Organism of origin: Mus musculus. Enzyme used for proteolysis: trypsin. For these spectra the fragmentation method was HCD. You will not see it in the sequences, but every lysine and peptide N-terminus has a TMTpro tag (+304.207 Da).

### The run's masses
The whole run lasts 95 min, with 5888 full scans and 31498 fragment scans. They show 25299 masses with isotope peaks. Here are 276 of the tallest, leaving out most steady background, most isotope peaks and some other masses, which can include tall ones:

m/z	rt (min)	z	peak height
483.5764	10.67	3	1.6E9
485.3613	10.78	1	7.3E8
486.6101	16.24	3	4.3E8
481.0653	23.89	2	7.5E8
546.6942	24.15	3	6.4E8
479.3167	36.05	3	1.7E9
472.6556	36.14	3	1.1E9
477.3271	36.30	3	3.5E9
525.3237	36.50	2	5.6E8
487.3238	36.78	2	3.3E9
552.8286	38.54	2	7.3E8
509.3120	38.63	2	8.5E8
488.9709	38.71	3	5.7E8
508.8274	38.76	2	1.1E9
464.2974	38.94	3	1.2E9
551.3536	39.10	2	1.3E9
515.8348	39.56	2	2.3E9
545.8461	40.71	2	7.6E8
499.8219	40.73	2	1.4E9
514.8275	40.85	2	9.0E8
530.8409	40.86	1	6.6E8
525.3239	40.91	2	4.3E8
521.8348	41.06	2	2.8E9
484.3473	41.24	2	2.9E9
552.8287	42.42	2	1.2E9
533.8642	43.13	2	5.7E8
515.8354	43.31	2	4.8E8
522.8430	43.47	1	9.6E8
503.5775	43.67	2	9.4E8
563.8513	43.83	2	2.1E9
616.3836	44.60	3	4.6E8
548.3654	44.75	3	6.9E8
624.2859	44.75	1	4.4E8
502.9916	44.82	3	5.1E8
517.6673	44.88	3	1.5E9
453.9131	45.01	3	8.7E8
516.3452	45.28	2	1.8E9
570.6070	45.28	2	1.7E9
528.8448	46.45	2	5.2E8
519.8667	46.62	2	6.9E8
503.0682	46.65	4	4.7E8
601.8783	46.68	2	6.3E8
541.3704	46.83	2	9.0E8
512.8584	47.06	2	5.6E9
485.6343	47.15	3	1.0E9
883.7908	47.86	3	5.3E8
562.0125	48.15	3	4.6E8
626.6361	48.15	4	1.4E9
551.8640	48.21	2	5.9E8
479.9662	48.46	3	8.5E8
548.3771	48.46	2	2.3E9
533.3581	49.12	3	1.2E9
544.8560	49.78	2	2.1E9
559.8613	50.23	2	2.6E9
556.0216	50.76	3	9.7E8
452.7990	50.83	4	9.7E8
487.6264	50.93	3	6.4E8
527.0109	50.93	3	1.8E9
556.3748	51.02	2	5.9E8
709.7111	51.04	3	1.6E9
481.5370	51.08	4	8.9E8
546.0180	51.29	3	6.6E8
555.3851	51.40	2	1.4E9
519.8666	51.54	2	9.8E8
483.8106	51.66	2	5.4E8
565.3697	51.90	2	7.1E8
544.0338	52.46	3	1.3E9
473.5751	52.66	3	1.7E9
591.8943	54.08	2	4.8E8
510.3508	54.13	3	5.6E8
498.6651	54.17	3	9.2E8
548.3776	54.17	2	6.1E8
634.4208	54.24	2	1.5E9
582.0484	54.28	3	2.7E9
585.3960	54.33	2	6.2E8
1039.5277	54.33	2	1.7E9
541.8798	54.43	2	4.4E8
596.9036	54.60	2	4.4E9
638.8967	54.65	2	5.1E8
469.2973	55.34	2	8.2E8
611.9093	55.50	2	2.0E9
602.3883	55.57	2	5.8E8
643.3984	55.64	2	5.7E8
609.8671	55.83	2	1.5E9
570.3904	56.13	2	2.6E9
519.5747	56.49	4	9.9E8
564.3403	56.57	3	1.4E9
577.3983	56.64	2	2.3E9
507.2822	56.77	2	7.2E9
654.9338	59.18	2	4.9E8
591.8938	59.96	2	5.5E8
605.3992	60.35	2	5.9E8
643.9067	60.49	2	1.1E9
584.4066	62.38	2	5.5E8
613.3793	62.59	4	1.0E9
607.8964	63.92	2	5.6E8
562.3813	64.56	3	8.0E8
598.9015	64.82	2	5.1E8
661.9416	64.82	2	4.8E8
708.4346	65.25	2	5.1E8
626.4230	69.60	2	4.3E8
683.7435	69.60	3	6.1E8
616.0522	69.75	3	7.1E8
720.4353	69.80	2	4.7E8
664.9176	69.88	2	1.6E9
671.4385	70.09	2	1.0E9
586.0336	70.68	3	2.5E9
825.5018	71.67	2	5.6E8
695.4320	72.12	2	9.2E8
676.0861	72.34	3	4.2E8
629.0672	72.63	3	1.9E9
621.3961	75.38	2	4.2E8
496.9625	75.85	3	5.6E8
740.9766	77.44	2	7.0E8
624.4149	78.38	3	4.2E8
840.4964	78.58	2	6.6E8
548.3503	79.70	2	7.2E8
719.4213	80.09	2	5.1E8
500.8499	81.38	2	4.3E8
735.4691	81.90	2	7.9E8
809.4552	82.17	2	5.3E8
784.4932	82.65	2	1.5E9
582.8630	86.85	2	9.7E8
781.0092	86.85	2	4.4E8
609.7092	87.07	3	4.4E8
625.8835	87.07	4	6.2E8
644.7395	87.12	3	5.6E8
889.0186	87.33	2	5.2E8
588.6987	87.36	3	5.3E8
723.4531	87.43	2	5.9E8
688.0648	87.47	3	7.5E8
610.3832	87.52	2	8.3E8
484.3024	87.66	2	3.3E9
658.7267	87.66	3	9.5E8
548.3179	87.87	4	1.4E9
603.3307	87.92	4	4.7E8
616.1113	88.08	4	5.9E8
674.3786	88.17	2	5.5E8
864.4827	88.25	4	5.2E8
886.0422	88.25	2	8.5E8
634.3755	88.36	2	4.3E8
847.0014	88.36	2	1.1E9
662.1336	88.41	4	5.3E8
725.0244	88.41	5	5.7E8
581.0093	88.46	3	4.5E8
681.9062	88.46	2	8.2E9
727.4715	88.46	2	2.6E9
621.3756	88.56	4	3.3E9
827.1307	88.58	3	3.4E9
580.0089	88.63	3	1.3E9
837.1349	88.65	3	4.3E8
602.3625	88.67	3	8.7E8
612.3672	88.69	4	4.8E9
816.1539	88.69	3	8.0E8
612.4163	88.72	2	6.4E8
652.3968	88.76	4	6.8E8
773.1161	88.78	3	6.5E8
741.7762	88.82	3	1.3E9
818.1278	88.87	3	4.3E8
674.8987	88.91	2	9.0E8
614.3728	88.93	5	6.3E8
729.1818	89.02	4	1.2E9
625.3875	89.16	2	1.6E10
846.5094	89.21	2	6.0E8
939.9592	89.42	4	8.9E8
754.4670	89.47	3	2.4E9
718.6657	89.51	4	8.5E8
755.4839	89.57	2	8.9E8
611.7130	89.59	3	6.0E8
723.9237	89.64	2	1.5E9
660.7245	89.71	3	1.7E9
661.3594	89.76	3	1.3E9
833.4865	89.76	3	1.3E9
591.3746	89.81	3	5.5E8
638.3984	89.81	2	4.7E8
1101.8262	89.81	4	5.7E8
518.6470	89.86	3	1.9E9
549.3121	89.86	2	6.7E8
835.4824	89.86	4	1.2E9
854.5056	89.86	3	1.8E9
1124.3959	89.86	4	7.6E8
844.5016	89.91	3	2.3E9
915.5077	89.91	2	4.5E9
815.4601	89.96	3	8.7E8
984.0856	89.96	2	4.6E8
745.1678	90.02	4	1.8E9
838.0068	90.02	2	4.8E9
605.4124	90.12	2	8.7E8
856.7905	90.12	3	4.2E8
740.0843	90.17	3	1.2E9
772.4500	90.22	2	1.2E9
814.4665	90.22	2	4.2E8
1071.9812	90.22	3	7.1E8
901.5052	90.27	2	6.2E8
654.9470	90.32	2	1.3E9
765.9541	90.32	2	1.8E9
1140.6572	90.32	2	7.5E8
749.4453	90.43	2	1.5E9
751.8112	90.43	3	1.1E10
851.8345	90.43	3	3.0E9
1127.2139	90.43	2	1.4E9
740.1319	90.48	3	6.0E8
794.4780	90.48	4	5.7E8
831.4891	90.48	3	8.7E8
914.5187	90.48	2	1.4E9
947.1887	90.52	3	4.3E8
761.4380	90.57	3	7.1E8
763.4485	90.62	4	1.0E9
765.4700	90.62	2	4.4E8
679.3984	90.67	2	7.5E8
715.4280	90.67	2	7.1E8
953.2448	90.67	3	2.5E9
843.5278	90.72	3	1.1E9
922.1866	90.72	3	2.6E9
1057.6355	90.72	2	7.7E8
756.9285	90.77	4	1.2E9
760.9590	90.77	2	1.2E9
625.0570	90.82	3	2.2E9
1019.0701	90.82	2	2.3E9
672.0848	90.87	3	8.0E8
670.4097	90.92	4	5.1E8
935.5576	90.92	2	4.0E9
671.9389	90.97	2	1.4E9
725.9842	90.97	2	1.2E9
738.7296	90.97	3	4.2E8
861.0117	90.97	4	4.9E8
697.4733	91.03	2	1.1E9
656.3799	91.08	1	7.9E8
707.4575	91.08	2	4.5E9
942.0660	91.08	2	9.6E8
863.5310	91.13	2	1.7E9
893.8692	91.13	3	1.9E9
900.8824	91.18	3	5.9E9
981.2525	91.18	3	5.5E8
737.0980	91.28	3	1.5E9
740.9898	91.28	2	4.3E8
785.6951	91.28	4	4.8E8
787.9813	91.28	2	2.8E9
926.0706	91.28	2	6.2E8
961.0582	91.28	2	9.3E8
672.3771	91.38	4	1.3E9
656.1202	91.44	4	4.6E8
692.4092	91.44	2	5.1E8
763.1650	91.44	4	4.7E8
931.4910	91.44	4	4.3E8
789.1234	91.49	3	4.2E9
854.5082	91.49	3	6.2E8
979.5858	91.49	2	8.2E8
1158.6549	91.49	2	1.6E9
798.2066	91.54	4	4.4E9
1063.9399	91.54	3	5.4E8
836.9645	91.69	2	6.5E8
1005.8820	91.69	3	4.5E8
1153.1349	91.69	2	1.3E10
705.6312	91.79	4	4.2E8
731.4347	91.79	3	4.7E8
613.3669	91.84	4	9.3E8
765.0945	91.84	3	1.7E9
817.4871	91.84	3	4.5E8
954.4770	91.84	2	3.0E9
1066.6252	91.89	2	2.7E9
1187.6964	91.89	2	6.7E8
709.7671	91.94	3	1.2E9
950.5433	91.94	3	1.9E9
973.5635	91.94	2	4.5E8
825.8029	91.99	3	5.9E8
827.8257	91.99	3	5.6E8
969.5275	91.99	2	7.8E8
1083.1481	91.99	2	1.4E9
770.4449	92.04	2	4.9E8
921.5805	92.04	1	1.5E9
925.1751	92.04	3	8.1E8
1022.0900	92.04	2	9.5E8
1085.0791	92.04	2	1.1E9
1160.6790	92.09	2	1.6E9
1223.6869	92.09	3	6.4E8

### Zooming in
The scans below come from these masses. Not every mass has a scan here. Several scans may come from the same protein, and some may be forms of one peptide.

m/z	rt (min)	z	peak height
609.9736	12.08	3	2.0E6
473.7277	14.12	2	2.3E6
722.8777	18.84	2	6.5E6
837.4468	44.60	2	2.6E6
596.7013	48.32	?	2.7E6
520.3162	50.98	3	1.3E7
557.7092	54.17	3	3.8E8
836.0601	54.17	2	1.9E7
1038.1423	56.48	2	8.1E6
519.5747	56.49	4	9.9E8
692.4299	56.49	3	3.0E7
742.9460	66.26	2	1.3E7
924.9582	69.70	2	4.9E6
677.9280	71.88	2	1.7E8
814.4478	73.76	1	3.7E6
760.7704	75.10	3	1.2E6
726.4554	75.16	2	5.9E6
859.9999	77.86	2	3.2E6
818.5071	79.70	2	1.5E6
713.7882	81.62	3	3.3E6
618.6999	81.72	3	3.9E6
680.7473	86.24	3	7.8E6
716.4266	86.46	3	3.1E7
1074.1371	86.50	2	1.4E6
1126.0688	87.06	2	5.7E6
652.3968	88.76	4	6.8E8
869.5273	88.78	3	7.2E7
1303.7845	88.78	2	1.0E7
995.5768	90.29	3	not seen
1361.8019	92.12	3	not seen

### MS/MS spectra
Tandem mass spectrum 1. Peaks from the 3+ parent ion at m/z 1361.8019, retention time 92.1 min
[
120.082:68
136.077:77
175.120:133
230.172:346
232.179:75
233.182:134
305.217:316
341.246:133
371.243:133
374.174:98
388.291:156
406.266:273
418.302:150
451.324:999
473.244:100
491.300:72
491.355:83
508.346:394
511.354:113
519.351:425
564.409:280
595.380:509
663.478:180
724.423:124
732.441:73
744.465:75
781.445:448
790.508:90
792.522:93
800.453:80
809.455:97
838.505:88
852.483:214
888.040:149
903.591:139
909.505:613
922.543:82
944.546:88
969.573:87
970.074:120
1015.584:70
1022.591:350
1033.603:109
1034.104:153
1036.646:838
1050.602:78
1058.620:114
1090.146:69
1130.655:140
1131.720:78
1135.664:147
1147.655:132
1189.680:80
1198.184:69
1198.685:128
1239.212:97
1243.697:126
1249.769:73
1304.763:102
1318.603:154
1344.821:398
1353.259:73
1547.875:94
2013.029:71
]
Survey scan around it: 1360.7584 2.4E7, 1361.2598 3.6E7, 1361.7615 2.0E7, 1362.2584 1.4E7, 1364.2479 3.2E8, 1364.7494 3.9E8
Peptide call: TLPQAEALDKVYQIDTVINLNVPFEVIK
Estimated probability: 99%
From: GTP:AMP phosphotransferase AK3, mitochondrial (Ak3, Q9WTP7)
Marked peaks: F immonium at 120.082, Y immonium at 136.077, cleaved tag at 305.217, PFE internal at 374.174, b1 at 406.266, y1 at 451.324, VPFE internal at 473.244, a2 at 491.355, b2 at 519.351, y2 at 564.409, y3 at 663.478, b4 at 744.465, y4 at 792.522, b10^2 at 838.505, b11^2 at 888.040, b6 at 944.546, b12^2 at 969.573, b12^2+i at 970.074, b7 at 1015.584, b13^2 at 1033.603, b13^2+i at 1034.104, y6 at 1036.646, b14^2 at 1090.146, b15^2 at 1147.655, b16-NH3^2 at 1189.680, b16^2 at 1198.184, b16^2+i at 1198.685, b17-NH3^2 at 1239.212, b9 at 1243.697, y8 at 1249.769

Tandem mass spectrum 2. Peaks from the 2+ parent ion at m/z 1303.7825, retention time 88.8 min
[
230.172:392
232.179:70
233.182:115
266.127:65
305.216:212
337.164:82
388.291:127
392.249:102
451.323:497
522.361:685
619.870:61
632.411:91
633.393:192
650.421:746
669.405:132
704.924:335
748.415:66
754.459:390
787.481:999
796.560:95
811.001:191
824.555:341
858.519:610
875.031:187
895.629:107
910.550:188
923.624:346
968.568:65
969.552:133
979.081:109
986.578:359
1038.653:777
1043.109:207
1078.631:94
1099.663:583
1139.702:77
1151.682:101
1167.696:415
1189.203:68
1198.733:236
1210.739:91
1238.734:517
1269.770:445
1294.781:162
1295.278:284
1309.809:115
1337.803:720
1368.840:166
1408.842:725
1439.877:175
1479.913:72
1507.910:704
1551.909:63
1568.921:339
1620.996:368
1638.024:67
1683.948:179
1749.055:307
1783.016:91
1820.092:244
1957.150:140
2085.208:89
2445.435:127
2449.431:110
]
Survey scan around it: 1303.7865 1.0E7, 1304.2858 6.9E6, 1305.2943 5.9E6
Peptide call: SKVDEAVAVLQAHQAK
Estimated probability: 99%
From: Polyadenylate-binding protein 1 (Pabpc1, P29341)
Marked peaks: HQ internal at 266.127, cleaved tag at 305.216, QAH internal at 337.164, b1 at 392.249, y1 at 451.323, y2 at 522.361, y3-H2O at 632.411, y3-NH3 at 633.393, y3 at 650.421, b8^2 at 704.924, b9^2 at 754.459, y4 at 787.481, a2 at 796.560, b10^2 at 811.001, b2 at 824.555, y5 at 858.519, b11^2 at 875.031, a3 at 895.629, b12^2 at 910.550, b3 at 923.624, y6-NH3 at 969.552, b13^2 at 979.081, y6 at 986.578, b4 at 1038.653, b14^2 at 1043.109, b15^2 at 1078.631, y7 at 1099.663, a5 at 1139.702, b5 at 1167.696, y8 at 1198.733, a6 at 1210.739, b6 at 1238.734, y9 at 1269.770, p-H2O^2 at 1294.781, p-NH3^2 at 1295.278, a7 at 1309.809, b7 at 1337.803, y10 at 1368.840, b8 at 1408.842, y11 at 1439.877, a9 at 1479.913, b9 at 1507.910, y12 at 1568.921, b10 at 1620.996, y13 at 1683.948, b11 at 1749.055, y14 at 1783.016, b12 at 1820.092, b13 at 1957.150, b14 at 2085.208

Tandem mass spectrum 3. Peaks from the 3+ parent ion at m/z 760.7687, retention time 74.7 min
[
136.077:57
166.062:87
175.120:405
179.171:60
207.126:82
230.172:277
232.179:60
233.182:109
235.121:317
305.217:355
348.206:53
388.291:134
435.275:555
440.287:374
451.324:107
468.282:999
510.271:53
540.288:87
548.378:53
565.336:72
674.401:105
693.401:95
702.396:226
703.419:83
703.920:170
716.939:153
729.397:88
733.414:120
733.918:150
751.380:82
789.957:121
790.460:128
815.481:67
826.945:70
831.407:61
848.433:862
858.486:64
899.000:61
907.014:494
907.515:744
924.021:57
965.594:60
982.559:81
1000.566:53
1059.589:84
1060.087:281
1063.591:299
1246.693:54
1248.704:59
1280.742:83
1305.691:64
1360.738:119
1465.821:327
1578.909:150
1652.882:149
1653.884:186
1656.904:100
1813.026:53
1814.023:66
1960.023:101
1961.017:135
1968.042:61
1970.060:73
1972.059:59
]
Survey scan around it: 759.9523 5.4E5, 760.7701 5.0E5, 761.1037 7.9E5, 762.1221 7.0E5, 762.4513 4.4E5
Peptide call: YPHLGQKPGGSDFLR
Estimated probability: 99%
From: cAMP-regulated phosphoprotein 19 (Arpp19, P56212)
Marked peaks: Y immonium at 136.077, y1 at 175.120, PH-CO internal at 207.126, PH internal at 235.121, cleaved tag at 305.217, PHL internal at 348.206, y3 at 435.275, a1 at 440.287, b1 at 468.282, b2 at 565.336, a3 at 674.401, b3 at 702.396, b7^2 at 716.939, y11^2 at 733.414, y11^2+i at 733.918, y7 at 751.380, y12^2 at 789.957, y12^2+i at 790.460, b4 at 815.481, y8-NH3 at 831.407, y8 at 848.433, y13^2 at 858.486, y14^2 at 907.014, y14^2+i at 907.515, PHLGQK internal at 965.594, b6-H2O at 982.559, b6 at 1000.566, y9 at 1280.742, y11 at 1465.821, y12 at 1578.909, y14 at 1813.026, y14+i at 1814.023

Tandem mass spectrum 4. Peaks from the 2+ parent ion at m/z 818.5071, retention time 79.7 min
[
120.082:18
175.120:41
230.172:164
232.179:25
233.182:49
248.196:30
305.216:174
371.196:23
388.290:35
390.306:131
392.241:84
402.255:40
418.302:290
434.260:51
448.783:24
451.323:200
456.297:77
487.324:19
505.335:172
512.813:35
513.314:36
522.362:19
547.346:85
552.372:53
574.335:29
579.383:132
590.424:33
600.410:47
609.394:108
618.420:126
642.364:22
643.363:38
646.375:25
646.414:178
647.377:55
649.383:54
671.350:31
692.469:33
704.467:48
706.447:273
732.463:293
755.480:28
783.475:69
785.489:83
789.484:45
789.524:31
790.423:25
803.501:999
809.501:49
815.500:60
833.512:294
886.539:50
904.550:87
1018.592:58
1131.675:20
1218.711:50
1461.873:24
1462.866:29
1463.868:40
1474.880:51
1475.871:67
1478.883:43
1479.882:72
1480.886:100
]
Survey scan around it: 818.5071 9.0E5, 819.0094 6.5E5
Peptide call: ISLNTPPGTK
Estimated probability: 99%
From: Tudor domain-containing protein 3 (Tdrd3, Q91W18)
Marked peaks: cleaved tag at 305.216, a1 at 390.306, y5^2 at 402.255, b1 at 418.302, y1 at 451.323, b2-H2O at 487.324, b2 at 505.335, y2 at 552.372, a3 at 590.424, b3-H2O at 600.410, y3 at 609.394, b3 at 618.420, a4 at 704.467, y4 at 706.447, b4 at 732.463, y5-H2O at 785.489, y5 at 803.501, p-H2O^2 at 809.501, b5-H2O at 815.500, b5 at 833.512, y6-H2O at 886.539, y6 at 904.550, y7 at 1018.592, y8 at 1131.675, y9 at 1218.711

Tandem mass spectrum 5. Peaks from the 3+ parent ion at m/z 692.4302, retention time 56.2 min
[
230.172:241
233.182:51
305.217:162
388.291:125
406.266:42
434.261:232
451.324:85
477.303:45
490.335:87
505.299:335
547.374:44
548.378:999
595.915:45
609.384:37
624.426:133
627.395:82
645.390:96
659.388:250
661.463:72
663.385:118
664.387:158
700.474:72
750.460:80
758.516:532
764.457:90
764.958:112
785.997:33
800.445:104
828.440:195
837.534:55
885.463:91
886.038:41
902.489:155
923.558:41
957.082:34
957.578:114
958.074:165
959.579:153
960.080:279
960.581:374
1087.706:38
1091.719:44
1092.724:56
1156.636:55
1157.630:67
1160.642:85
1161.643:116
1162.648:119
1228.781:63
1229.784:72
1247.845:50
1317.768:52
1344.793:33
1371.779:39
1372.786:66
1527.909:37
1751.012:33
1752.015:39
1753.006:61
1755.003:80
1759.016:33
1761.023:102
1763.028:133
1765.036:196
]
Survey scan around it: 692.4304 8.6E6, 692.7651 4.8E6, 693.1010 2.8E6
Peptide call: EAWHGKPLPK
Estimated probability: 99%
From: Transketolase (Tkt, P40142)
Marked peaks: cleaved tag at 305.217, a1 at 406.266, b1 at 434.261, y1 at 451.324, a2 at 477.303, GK internal at 490.335, b2 at 505.299, y2 at 548.378, y5^2 at 595.915, y6^2 at 624.426, HGK internal at 627.395, b6^2 at 659.388, y3 at 661.463, a3 at 663.385, GKPL internal at 700.474, y4 at 758.516, b8^2 at 764.457, b8^2+i at 764.958, y8^2 at 785.997, a4 at 800.445, b4 at 828.440, b5 at 885.463, y6 at 1247.845, b6 at 1317.768, b8 at 1527.909

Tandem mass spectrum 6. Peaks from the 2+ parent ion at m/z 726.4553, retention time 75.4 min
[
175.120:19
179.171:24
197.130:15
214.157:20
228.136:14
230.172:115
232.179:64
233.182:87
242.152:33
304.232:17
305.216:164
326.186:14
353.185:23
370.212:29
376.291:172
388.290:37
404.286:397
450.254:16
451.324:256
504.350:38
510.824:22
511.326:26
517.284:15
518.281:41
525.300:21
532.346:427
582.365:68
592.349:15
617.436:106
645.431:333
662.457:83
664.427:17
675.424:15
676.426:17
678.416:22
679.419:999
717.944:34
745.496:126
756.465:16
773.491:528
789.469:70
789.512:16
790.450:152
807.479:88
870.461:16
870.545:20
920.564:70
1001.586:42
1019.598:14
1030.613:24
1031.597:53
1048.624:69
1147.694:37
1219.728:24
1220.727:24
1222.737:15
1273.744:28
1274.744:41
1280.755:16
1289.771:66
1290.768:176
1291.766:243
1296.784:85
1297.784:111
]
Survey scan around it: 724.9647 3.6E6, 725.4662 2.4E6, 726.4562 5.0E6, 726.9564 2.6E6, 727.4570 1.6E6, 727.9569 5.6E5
Peptide call: VQLQPMK
Estimated probability: 99%
From: Serine/threonine-protein kinase PAK 6 (Pak6, Q3ULB5)
Marked peaks: QL-CO internal at 214.157, QL internal at 242.152, cleaved tag at 305.216, QLQ internal at 370.212, a1 at 376.291, b1 at 404.286, y1 at 451.324, a2 at 504.350, b2 at 532.346, y2 at 582.365, a3 at 617.436, b3 at 645.431, y3 at 679.419, p-NH3^2 at 717.944, a4 at 745.496, b4-NH3 at 756.465, b4 at 773.491, y4-H2O at 789.469, y4-NH3 at 790.450, y4 at 807.479, b5 at 870.545, y5 at 920.564, b6 at 1001.586, y6-NH3 at 1031.597, y6 at 1048.624

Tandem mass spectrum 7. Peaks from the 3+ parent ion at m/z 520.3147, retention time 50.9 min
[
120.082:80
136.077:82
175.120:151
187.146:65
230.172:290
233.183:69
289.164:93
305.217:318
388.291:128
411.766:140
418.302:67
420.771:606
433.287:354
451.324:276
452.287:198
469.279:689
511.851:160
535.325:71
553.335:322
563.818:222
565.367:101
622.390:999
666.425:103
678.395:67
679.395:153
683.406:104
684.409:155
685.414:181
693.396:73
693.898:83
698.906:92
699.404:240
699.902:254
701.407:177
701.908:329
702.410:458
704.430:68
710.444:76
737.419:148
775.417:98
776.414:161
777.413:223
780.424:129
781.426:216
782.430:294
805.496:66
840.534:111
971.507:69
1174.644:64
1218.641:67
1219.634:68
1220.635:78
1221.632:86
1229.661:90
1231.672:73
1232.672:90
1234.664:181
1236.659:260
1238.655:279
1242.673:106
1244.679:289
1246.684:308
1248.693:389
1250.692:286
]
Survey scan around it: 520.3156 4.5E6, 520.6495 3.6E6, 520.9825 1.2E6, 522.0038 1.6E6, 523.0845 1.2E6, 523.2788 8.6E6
Peptide call: FTLRDGNK
Estimated probability: 99%
From: Elongation factor Tu, mitochondrial (Tufm, Q8BFR5)
Marked peaks: F immonium at 120.082, cleaved tag at 305.217, b4^2 at 411.766, y1 at 451.324, b1 at 452.287, b5^2 at 469.279, b2-H2O at 535.325, b2 at 553.335, y2 at 565.367, y3 at 622.390, b3 at 666.425, y4 at 737.419, b4-NH3 at 805.496

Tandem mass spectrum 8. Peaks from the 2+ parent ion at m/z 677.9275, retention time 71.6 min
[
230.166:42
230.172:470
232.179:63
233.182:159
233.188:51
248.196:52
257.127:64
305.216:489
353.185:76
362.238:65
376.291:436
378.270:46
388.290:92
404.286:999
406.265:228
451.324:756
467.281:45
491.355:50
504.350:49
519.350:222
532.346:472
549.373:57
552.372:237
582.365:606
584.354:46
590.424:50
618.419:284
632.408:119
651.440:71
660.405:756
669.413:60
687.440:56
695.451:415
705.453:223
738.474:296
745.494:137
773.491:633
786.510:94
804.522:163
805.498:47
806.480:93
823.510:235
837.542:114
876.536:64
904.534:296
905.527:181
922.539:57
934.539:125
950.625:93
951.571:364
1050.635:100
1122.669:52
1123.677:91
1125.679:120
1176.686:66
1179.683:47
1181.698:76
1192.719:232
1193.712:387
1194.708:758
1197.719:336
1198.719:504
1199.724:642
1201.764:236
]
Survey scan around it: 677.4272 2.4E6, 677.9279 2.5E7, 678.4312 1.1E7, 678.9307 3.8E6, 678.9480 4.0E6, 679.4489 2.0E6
Peptide call: VQAGIMK
Estimated probability: 45%
Alternative assignments: VAGQIMK [30%]
Marked peaks (top candidate): QAG internal at 257.127, cleaved tag at 305.216, a1 at 376.291, b1 at 404.286, y1 at 451.324, a2 at 504.350, b2 at 532.346, y2 at 582.365, a4 at 632.408, b4 at 660.405, p-NH3^2 at 669.413, y3 at 695.451, a5 at 745.494, b5 at 773.491, y5-NH3 at 806.480, y5 at 823.510, a6 at 876.536, b6 at 904.534, y6-NH3 at 934.539, y6 at 951.571

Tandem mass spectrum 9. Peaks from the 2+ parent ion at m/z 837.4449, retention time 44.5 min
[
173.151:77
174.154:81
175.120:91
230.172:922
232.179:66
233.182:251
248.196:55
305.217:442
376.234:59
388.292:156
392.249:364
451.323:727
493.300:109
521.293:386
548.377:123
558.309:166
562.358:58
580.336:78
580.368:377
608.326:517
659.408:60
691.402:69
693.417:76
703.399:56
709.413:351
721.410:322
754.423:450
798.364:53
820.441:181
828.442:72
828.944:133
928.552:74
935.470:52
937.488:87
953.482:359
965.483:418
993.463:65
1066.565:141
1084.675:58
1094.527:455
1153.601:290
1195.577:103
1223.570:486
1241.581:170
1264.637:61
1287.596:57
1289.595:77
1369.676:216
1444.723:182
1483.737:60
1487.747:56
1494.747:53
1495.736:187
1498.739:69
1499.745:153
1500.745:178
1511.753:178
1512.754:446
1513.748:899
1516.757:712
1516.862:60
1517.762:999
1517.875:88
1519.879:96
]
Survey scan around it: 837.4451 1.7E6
Peptide call: SESLDEEEK
Estimated probability: 99%
From: cAMP-regulated phosphoprotein 21 (Arpp21, Q9DCB4)
Marked peaks: cleaved tag at 305.217, b1 at 392.249, y1 at 451.323, a2 at 493.300, b2 at 521.293, y2-H2O at 562.358, a3 at 580.336, y2 at 580.368, b3 at 608.326, y3-H2O at 691.402, a4 at 693.417, b4-H2O at 703.399, y3 at 709.413, b4 at 721.410, y4-H2O at 820.441, p-H2O^2 at 828.442, p-H2O^2+i at 828.944, y5-H2O at 935.470, a6 at 937.488, y5 at 953.482, b6 at 965.483, y6 at 1066.565, b7 at 1094.527, y7 at 1153.601, a8 at 1195.577, b8 at 1223.570, y8-H2O at 1264.637

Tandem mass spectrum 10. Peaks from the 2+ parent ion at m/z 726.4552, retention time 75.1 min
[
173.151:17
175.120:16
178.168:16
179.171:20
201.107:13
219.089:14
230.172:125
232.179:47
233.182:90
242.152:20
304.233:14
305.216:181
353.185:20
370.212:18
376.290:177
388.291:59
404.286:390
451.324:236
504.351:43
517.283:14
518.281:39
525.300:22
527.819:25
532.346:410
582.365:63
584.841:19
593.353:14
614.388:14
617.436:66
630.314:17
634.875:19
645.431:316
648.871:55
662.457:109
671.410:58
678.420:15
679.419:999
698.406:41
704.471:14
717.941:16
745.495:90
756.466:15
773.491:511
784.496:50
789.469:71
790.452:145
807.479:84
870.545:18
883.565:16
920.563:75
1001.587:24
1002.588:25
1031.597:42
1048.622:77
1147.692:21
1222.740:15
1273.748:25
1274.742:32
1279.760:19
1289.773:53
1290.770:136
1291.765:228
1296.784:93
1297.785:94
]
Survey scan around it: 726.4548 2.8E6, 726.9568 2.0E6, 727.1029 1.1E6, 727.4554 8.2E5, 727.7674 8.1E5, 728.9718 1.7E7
The same precursor as scan 6 and at about the same time. The peaks in common include that scan's b5, b6, y1, y2, y3, y4, y5 and y6.
Peptide call: VQLQPMK
Estimated probability: 99%
From: Serine/threonine-protein kinase PAK 6 (Pak6, Q3ULB5)
Marked peaks: QL internal at 242.152, cleaved tag at 305.216, QLQ internal at 370.212, a1 at 376.290, b1 at 404.286, y1 at 451.324, a2 at 504.351, b2 at 532.346, y2 at 582.365, a3 at 617.436, b3 at 645.431, y3 at 679.419, p-NH3^2 at 717.941, a4 at 745.495, b4-NH3 at 756.466, b4 at 773.491, y4-H2O at 789.469, y4-NH3 at 790.452, y4 at 807.479, b5 at 870.545, y5 at 920.563, b6 at 1001.587, b6+i at 1002.588, y6-NH3 at 1031.597, y6 at 1048.622

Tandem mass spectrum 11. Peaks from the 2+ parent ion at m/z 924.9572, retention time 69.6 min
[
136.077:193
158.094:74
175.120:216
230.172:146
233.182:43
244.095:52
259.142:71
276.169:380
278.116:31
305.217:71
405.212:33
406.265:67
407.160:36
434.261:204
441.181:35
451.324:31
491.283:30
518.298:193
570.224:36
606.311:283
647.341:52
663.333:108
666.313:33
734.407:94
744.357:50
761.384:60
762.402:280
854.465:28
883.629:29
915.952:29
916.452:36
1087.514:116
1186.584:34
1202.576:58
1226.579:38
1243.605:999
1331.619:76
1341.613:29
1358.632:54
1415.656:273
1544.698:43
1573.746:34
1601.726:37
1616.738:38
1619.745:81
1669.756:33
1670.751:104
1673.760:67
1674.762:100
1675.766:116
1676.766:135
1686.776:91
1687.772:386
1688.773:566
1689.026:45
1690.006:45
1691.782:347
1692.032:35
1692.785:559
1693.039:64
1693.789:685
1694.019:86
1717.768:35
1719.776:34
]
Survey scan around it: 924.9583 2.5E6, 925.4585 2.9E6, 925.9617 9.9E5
Peptide call: EGDGVYYNELETR
Estimated probability: 99%
From: RNA polymerase II-associated factor 1 homolog (Paf1, Q8K2T8)
Marked peaks: Y immonium at 136.077, y1-NH3 at 158.094, y1 at 175.120, NE internal at 244.095, y2-NH3 at 259.142, y2 at 276.169, YN internal at 278.116, cleaved tag at 305.217, y3 at 405.212, a1 at 406.265, YNE internal at 407.160, b1 at 434.261, YYN internal at 441.181, b2 at 491.283, y4 at 518.298, YYNE internal at 570.224, b3 at 606.311, y5 at 647.341, b4 at 663.333, a5 at 734.407, y6-NH3 at 744.357, y6 at 761.384, b5 at 762.402, p-H2O^2 at 915.952, p-NH3^2 at 916.452, y8 at 1087.514, y9 at 1186.584, b8 at 1202.576, y10-NH3 at 1226.579, y10 at 1243.605, b9 at 1331.619, y11-NH3 at 1341.613, y11 at 1358.632, y12 at 1415.656, b11 at 1573.746

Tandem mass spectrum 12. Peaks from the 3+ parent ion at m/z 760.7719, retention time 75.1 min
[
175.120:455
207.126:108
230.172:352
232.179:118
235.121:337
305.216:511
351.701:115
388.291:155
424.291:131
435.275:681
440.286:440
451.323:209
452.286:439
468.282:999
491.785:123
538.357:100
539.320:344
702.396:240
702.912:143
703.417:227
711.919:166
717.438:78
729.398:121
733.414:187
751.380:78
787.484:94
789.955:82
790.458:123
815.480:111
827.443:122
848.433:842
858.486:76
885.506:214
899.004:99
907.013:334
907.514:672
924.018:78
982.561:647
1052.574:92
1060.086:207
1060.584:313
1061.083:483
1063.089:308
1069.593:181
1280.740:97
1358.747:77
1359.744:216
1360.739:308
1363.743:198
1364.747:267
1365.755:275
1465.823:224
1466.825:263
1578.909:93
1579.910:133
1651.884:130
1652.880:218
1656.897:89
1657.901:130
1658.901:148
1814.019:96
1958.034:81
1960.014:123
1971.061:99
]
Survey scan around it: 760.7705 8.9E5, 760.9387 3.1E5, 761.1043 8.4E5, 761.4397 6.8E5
The same precursor as scan 3 and at about the same time. The peaks in common include that scan's y8, y9, y11, y11^2, y12, y12^2, y13^2 and y14^2.
Peptide call: YPHLGQKPGGSDFLR
Estimated probability: 99%
From: cAMP-regulated phosphoprotein 19 (Arpp19, P56212)
Marked peaks: y1 at 175.120, cleaved tag at 305.216, b3^2 at 351.701, y3 at 435.275, a1 at 440.286, b1 at 468.282, b3 at 702.396, y11^2 at 733.414, y7 at 751.380, a4 at 787.484, y12^2 at 789.955, y12^2+i at 790.458, b4 at 815.480, y8 at 848.433, y13^2 at 858.486, y14^2 at 907.013, y14^2+i at 907.514, y9 at 1280.740, y11 at 1465.823, y11+i at 1466.825, y12 at 1578.909, y12+i at 1579.910

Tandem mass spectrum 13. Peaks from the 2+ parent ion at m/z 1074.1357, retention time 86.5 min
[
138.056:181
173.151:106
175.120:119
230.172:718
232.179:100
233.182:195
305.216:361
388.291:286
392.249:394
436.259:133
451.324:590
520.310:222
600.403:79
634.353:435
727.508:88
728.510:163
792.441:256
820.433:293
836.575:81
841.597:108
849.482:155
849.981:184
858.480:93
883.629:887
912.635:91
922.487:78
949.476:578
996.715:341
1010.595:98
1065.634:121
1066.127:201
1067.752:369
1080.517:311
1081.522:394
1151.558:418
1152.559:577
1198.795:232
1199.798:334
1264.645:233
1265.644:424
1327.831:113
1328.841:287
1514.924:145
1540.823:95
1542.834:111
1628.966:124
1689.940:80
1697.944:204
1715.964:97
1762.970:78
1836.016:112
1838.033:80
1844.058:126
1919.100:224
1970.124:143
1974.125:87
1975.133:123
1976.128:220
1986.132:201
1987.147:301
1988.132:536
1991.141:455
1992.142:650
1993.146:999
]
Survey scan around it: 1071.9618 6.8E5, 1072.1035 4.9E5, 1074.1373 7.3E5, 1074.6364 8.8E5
Peptide call: SQNWEMAIKK
Estimated probability: 99%
From: Peptidyl-prolyl cis-trans isomerase D (Ppid, Q9CR16)
Marked peaks: cleaved tag at 305.216, b1 at 392.249, y1 at 451.324, b2 at 520.310, b3 at 634.353, a4 at 792.441, b4 at 820.433, y2 at 883.629, b5 at 949.476, y3 at 996.715, y4 at 1067.752, b6 at 1080.517, b6+i at 1081.522, b7 at 1151.558, b7+i at 1152.559, y5 at 1198.795, y5+i at 1199.798, b8 at 1264.645, y6 at 1327.831

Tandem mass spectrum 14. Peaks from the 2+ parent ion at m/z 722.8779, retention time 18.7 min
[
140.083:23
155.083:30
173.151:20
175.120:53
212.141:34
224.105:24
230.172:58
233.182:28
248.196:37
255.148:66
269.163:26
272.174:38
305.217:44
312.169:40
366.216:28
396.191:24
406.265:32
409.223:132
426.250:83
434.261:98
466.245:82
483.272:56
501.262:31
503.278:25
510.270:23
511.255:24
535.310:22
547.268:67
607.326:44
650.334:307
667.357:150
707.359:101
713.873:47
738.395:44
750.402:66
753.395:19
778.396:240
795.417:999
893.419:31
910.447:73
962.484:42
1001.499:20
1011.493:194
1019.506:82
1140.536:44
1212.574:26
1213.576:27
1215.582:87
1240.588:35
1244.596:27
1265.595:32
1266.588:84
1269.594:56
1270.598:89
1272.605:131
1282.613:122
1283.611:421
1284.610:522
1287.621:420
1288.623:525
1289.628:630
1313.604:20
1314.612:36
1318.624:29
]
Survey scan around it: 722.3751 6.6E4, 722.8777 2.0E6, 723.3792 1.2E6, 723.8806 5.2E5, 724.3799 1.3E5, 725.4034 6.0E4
Peptide call: ETDGAPSGPGPR
Estimated probability: 99%
From: Centriole, cilia and spindle-associated protein (Ccsap, Q8QZT2)
Marked peaks: GP internal at 155.083, y1 at 175.120, y2-NH3 at 255.148, y2 at 272.174, cleaved tag at 305.217, y3-NH3 at 312.169, PSGPG internal at 396.191, a1 at 406.265, y4-NH3 at 409.223, y4 at 426.250, b1 at 434.261, y5-NH3 at 466.245, y5 at 483.272, b2 at 535.310, b3 at 650.334, y7 at 667.357, b4 at 707.359, p-H2O^2 at 713.873, y8 at 738.395, a5 at 750.402, b5 at 778.396, y9 at 795.417, y10-NH3 at 893.419, y10 at 910.447, b7 at 962.484, b8-H2O at 1001.499, y11 at 1011.493, b8 at 1019.506

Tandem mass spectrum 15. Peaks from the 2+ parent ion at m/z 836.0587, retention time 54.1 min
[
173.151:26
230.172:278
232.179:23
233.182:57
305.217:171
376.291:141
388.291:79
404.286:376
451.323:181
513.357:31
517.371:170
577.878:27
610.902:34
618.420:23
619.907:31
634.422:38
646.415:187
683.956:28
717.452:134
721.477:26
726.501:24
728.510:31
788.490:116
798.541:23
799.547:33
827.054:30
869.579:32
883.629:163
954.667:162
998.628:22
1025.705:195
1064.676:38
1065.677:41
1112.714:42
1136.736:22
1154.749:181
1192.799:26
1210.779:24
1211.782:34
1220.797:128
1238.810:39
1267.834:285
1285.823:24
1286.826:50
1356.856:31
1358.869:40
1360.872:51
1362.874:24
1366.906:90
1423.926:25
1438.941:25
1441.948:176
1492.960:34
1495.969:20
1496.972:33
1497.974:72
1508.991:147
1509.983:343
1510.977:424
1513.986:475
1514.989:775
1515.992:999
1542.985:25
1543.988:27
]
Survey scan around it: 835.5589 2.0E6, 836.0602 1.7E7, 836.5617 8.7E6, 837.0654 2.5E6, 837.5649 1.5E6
Peptide call: VIEAAKK
Estimated probability: 98%
From: Hydroxyacylglutathione hydrolase, mitochondrial (Hagh, Q99KB8)
Marked peaks: cleaved tag at 305.217, a1 at 376.291, b1 at 404.286, y1 at 451.323, y4^2 at 513.357, b2 at 517.371, y5^2 at 577.878, b6^2 at 610.902, a3 at 618.420, y6^2 at 634.422, b3 at 646.415, b4 at 717.452, b5 at 788.490, p-H2O^2 at 827.054, y2 at 883.629, y3 at 954.667, y4 at 1025.705, y5-H2O at 1136.736, y5 at 1154.749, a6 at 1192.799, b6 at 1220.797, y6 at 1267.834

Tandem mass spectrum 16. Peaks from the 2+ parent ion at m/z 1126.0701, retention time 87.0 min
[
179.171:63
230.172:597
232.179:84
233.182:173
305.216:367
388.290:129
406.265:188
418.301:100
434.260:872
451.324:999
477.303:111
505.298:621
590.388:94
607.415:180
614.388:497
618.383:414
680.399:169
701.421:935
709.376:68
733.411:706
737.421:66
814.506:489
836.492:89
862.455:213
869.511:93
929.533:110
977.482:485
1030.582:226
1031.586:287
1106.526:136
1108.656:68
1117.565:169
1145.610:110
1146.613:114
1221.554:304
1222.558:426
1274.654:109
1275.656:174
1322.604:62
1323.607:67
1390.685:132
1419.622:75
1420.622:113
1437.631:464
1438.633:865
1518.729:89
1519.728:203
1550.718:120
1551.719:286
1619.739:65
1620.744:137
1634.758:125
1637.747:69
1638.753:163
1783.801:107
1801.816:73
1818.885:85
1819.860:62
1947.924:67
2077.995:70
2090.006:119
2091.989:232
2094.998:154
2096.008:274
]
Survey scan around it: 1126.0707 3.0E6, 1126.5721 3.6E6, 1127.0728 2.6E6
Peptide call: EALDEDEDTDISYK
Estimated probability: 99%
From: Sodium/bile acid cotransporter 4 (Slc10a4, Q3UEZ8)
Marked peaks: cleaved tag at 305.216, a1 at 406.265, b1 at 434.260, y1 at 451.324, a2 at 477.303, b2 at 505.298, a3 at 590.388, y2 at 614.388, b3 at 618.383, y3 at 701.421, b4 at 733.411, y4 at 814.506, b5 at 862.455, y5 at 929.533, b6 at 977.482, y6 at 1030.582, y6+i at 1031.586, b7 at 1106.526, p-NH3^2 at 1117.565, y7 at 1145.610, y7+i at 1146.613, b8 at 1221.554, b8+i at 1222.558, y8 at 1274.654, b9 at 1322.604, b9+i at 1323.607, b10-H2O at 1419.622, b10-H2O+i at 1420.622, b10 at 1437.631, y10 at 1518.729, b11 at 1550.718, b12-H2O at 1619.739, b12 at 1637.747

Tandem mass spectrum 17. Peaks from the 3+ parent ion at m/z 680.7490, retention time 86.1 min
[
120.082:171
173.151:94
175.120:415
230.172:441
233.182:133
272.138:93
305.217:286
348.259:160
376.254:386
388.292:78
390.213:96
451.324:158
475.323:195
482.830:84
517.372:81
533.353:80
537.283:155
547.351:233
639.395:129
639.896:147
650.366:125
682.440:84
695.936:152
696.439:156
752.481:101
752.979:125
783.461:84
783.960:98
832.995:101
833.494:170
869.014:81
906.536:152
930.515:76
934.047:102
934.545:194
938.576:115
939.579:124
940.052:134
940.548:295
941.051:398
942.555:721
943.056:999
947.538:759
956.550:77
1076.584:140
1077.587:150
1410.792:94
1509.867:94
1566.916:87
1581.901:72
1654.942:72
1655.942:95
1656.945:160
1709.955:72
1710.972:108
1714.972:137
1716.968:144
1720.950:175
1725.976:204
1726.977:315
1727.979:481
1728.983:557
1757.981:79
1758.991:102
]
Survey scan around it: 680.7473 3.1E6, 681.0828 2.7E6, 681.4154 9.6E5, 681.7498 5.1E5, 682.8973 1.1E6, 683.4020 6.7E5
Peptide call: AVGKEPSLIFTNR
Estimated probability: 99%
From: Very low-density lipoprotein receptor (Vldlr, P98156)
Marked peaks: F immonium at 120.082, y1 at 175.120, y2-NH3 at 272.138, cleaved tag at 305.217, a1 at 348.259, b1 at 376.254, y3 at 390.213, b2 at 475.323, b4^2 at 482.830, y4 at 537.283, b5^2 at 547.351, b7^2 at 639.395, b7^2+i at 639.896, y5 at 650.366, b8^2 at 695.936, b8^2+i at 696.439, b9^2 at 752.481, b9^2+i at 752.979, y11^2 at 783.461, y11^2+i at 783.960, y12^2 at 832.995, y12^2+i at 833.494, y8-NH3 at 930.515, y8 at 947.538, y9 at 1076.584, y9+i at 1077.587

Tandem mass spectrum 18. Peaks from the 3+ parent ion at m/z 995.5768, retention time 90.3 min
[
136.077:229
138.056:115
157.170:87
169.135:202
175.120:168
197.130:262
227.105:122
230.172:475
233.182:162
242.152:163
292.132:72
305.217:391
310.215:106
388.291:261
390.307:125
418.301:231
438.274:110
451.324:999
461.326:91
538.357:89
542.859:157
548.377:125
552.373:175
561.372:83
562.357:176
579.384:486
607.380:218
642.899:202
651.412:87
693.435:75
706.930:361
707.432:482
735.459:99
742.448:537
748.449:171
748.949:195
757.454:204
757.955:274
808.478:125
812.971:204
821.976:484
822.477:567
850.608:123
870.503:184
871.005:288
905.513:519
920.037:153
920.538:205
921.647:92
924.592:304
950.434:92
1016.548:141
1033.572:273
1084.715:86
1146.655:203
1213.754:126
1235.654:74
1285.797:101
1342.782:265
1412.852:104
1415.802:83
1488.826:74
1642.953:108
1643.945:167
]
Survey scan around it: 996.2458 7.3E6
Peptide call: LKAYEAQTEPVLQYYQK
Estimated probability: 99%
From: GTP:AMP phosphotransferase AK3, mitochondrial (Ak3, Q9WTP7)
Marked peaks: Y immonium at 136.077, PV-CO internal at 169.135, PV internal at 197.130, EP internal at 227.105, LQ internal at 242.152, QY internal at 292.132, cleaved tag at 305.217, PVL internal at 310.215, a1 at 390.307, b1 at 418.301, PVLQ internal at 438.274, y1 at 451.324, b3^2 at 461.326, b4^2 at 542.859, y2-H2O at 561.372, y2-NH3 at 562.357, y2 at 579.384, b5^2 at 607.380, b6^2 at 642.899, b7^2 at 706.930, b7^2+i at 707.432, y3 at 742.448, b8-H2O^2 at 748.449, b8-H2O^2+i at 748.949, b8^2 at 757.454, b8^2+i at 757.955, b9-H2O^2 at 812.971, b9^2 at 821.976, b9^2+i at 822.477, b2 at 850.608, b10^2 at 870.503, b10^2+i at 871.005, y4 at 905.513, b11^2 at 920.037, b11^2+i at 920.538, b3 at 921.647, y5-NH3 at 1016.548, y5 at 1033.572, b4 at 1084.715, y6 at 1146.655, b5 at 1213.754, y8 at 1342.782, b7 at 1412.852, b9 at 1642.953, b9+i at 1643.945

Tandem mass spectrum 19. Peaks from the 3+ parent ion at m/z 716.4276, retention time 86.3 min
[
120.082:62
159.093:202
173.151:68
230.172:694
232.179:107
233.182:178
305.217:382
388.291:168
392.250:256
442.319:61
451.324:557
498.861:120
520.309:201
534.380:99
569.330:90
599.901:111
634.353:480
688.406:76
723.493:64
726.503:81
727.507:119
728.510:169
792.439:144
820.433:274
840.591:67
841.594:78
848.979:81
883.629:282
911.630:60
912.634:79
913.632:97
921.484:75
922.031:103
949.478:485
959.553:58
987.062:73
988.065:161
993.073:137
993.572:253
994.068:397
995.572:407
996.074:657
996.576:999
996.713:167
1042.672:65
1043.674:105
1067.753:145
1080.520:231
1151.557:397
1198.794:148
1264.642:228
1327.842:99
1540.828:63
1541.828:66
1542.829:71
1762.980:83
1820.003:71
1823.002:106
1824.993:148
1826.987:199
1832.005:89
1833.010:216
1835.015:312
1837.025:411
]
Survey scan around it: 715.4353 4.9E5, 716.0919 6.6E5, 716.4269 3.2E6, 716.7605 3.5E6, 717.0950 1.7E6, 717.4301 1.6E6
Same neutral mass as scan 13, at another charge and at about the same time. Recurring here: scan 13's b7, b8, y1, y2, y3, y4, y5 and y6.
Peptide call: SQNWEMAIKK
Estimated probability: 99%
From: Peptidyl-prolyl cis-trans isomerase D (Ppid, Q9CR16)
Marked peaks: W immonium at 159.093, cleaved tag at 305.217, b1 at 392.250, y2^2 at 442.319, y1 at 451.324, y3^2 at 498.861, b2 at 520.309, y4^2 at 534.380, y5^2 at 599.901, b3 at 634.353, a4 at 792.439, b4 at 820.433, b9^2 at 848.979, y2 at 883.629, a5 at 921.484, b5 at 949.478, y3 at 996.713, y4 at 1067.753, b6 at 1080.520, b7 at 1151.557, y5 at 1198.794, b8 at 1264.642, y6 at 1327.842

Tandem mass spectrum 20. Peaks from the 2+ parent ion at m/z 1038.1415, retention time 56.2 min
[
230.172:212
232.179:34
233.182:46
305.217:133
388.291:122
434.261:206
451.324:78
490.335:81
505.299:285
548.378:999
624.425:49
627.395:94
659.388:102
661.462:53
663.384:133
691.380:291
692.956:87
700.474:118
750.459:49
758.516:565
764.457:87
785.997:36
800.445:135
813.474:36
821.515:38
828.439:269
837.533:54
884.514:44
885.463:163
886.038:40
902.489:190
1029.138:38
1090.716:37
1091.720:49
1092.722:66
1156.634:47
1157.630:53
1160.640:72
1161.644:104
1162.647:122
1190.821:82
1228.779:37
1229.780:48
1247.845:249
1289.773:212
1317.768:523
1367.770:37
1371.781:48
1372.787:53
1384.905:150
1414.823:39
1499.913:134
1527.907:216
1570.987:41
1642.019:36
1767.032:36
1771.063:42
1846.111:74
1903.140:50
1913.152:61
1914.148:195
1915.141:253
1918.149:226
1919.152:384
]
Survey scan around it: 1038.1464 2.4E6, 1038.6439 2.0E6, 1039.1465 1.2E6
Same neutral mass as scan 5, at another charge and at about the same time. Recurring here: scan 5's b8^2, y1, y2, y3, y4, y6, y6^2 and y8^2.
Peptide call: EAWHGKPLPK
Estimated probability: 99%
From: Transketolase (Tkt, P40142)
Marked peaks: cleaved tag at 305.217, b1 at 434.261, y1 at 451.324, GK internal at 490.335, b2 at 505.299, y2 at 548.378, y6^2 at 624.425, HGK internal at 627.395, b6^2 at 659.388, y3 at 661.462, a3 at 663.384, b3 at 691.380, y7^2 at 692.956, GKPL internal at 700.474, y4 at 758.516, b8^2 at 764.457, y8^2 at 785.997, a4 at 800.445, WHGK internal at 813.474, y9^2 at 821.515, b4 at 828.439, b5 at 885.463, p-H2O^2 at 1029.138, y5 at 1190.821, y6 at 1247.845, a6 at 1289.773, b6 at 1317.768, y7 at 1384.905, b7 at 1414.823, a8 at 1499.913, b8 at 1527.907, y8 at 1570.987, y9 at 1642.019

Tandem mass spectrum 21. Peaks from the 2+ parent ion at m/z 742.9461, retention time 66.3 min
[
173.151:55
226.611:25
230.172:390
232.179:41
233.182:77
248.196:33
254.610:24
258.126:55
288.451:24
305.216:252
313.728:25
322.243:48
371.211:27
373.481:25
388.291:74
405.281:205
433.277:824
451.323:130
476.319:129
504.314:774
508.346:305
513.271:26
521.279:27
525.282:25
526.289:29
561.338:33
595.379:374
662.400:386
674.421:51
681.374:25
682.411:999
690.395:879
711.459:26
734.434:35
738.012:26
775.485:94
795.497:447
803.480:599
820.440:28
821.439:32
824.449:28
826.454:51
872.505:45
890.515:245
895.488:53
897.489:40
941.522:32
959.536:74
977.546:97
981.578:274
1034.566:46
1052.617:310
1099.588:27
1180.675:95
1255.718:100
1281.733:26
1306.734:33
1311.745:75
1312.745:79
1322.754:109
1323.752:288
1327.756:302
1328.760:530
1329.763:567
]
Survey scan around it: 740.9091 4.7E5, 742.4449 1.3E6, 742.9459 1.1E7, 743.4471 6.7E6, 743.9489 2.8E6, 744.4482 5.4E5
Peptide call: QAWISSGK
Estimated probability: 99%
From: Copper homeostasis protein cutC homolog (Cutc, Q9D8X1)
Marked peaks: AW internal at 258.126, cleaved tag at 305.216, AWI internal at 371.211, a1 at 405.281, b1 at 433.277, y1 at 451.323, a2 at 476.319, b2 at 504.314, y2 at 508.346, y3 at 595.379, a3 at 662.400, y4 at 682.411, b3 at 690.395, p-NH3^2 at 734.434, a4 at 775.485, y5 at 795.497, b4 at 803.480, b5-H2O at 872.505, b5 at 890.515, b6-H2O at 959.536, b6 at 977.546, y6 at 981.578, b7 at 1034.566, y7 at 1052.617

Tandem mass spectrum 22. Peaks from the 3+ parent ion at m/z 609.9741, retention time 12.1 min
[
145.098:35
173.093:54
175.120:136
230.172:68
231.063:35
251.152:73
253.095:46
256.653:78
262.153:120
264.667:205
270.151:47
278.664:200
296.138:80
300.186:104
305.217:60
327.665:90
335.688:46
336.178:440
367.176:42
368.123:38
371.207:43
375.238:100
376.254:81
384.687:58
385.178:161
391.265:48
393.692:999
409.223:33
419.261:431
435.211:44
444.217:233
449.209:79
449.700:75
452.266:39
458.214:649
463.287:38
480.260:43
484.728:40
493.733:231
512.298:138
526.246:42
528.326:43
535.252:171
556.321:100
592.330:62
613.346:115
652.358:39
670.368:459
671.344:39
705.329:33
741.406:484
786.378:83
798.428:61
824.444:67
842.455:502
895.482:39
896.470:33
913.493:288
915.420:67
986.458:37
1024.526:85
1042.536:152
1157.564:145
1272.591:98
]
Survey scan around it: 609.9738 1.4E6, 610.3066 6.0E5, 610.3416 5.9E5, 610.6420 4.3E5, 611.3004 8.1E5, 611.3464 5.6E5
Peptide call: NHDDEATAGTHLSR
Estimated probability: 99%
From: La-related protein 6 (Larp6, Q8BN59)
Marked peaks: AT-CO internal at 145.098, AT internal at 173.093, y1 at 175.120, DD internal at 231.063, HL internal at 251.152, HD internal at 253.095, y4^2 at 256.653, y2 at 262.153, b2-NH3^2 at 270.151, b2^2 at 278.664, GTH internal at 296.138, cleaved tag at 305.217, b3-NH3^2 at 327.665, y6^2 at 335.688, b3^2 at 336.178, AGTH internal at 367.176, HDD internal at 368.123, y7^2 at 371.207, y3 at 375.238, b4-H2O^2 at 384.687, b4-NH3^2 at 385.178, a1 at 391.265, b4^2 at 393.692, GTHL internal at 409.223, b1 at 419.261, b5-H2O^2 at 449.209, b5-NH3^2 at 449.700, b5^2 at 458.214, b6-H2O^2 at 484.728, b6^2 at 493.733, y4 at 512.298, a2 at 528.326, b7-H2O^2 at 535.252, b2 at 556.321, y5 at 613.346, y6-H2O at 652.358, y6 at 670.368, b3 at 671.344, y13^2 at 705.329, y7 at 741.406, b4 at 786.378, y8-H2O at 824.444, y8 at 842.455, y9-H2O at 895.482, y9-NH3 at 896.470, y9 at 913.493, b5 at 915.420, b6 at 986.458, y10-H2O at 1024.526, y10 at 1042.536, y11 at 1157.564, y12 at 1272.591

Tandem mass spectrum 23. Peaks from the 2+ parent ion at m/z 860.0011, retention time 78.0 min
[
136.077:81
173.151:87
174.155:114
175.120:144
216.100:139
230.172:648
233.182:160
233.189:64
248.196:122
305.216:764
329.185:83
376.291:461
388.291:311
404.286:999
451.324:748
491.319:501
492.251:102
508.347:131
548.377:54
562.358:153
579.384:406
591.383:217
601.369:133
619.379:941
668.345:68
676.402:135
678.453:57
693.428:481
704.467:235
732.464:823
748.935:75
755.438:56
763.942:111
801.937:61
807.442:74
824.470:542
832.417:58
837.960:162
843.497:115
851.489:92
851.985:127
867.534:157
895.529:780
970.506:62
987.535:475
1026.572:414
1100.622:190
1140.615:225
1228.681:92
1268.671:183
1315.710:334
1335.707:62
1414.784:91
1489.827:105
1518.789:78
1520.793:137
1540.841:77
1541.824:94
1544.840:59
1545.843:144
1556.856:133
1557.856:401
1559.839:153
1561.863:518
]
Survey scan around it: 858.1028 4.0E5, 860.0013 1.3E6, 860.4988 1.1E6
Peptide call: VSQLYMNQK
Estimated probability: 99%
From: Glycogen phosphorylase, liver form (Pygl, Q9ET01)
Marked peaks: Y immonium at 136.077, SQ internal at 216.100, cleaved tag at 305.216, SQL internal at 329.185, a1 at 376.291, b1 at 404.286, y1 at 451.324, b2 at 491.319, SQLY internal at 492.251, y2-NH3 at 562.358, y2 at 579.384, a3 at 591.383, b3-H2O at 601.369, b3 at 619.379, y3-NH3 at 676.402, y3 at 693.428, a4 at 704.467, b4 at 732.464, y4-NH3 at 807.442, y4 at 824.470, p-NH3^2 at 851.489, p-NH3^2+i at 851.985, a5 at 867.534, b5 at 895.529, y5-NH3 at 970.506, y5 at 987.535, b6 at 1026.572, y6 at 1100.622, b7 at 1140.615, y7 at 1228.681, b8 at 1268.671, y8 at 1315.710

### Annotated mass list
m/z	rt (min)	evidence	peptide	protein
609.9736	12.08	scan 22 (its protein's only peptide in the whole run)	NHDDEATAGTHLSR	Larp6 (rests on one peptide)
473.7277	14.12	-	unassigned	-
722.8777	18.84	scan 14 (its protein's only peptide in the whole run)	ETDGAPSGPGPR	Ccsap (rests on one peptide)
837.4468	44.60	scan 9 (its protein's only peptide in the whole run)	SESLDEEEK	Arpp21 (rests on one peptide)
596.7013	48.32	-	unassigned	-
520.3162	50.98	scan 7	FTLRDGNK	Tufm
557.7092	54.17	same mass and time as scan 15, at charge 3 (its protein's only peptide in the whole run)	VIEAAKK	Hagh (rests on one peptide)
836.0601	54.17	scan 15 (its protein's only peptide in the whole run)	VIEAAKK	Hagh (rests on one peptide)
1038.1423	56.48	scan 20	EAWHGKPLPK	Tkt
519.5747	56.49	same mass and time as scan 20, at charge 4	EAWHGKPLPK	Tkt
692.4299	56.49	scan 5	EAWHGKPLPK	Tkt
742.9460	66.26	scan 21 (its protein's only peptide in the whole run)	QAWISSGK	Cutc (rests on one peptide)
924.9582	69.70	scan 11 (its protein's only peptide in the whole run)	EGDGVYYNELETR	Paf1 (rests on one peptide)
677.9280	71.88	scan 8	VQAGIMK (only a guess)	-
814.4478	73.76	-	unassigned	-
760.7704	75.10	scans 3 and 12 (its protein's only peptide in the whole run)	YPHLGQKPGGSDFLR	Arpp19 (rests on one peptide)
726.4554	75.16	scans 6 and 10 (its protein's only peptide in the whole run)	VQLQPMK	Pak6 (rests on one peptide)
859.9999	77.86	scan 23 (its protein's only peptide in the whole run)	VSQLYMNQK	Pygl (rests on one peptide)
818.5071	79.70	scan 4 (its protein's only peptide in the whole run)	ISLNTPPGTK	Tdrd3 (rests on one peptide)
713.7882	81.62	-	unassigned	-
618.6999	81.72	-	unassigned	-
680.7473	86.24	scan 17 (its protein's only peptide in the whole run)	AVGKEPSLIFTNR	Vldlr (rests on one peptide)
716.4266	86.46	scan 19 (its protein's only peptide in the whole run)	SQNWEMAIKK	Ppid (rests on one peptide)
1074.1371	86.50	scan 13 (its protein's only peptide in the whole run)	SQNWEMAIKK	Ppid (rests on one peptide)
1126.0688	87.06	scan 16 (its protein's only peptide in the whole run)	EALDEDEDTDISYK	Slc10a4 (rests on one peptide)
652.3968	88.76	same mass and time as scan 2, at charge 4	SKVDEAVAVLQAHQAK	Pabpc1
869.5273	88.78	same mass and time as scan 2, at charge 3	SKVDEAVAVLQAHQAK	Pabpc1
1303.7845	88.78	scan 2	SKVDEAVAVLQAHQAK	Pabpc1
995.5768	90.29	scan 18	LKAYEAQTEPVLQYYQK	Ak3
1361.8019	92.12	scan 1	TLPQAEALDKVYQIDTVINLNVPFEVIK	Ak3

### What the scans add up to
- Scans 1 and 18: 2 peptides of GTP:AMP phosphotransferase AK3, mitochondrial (Ak3, Q9WTP7). These scans cover residues 95-122 and 173-189 of its 227 residues.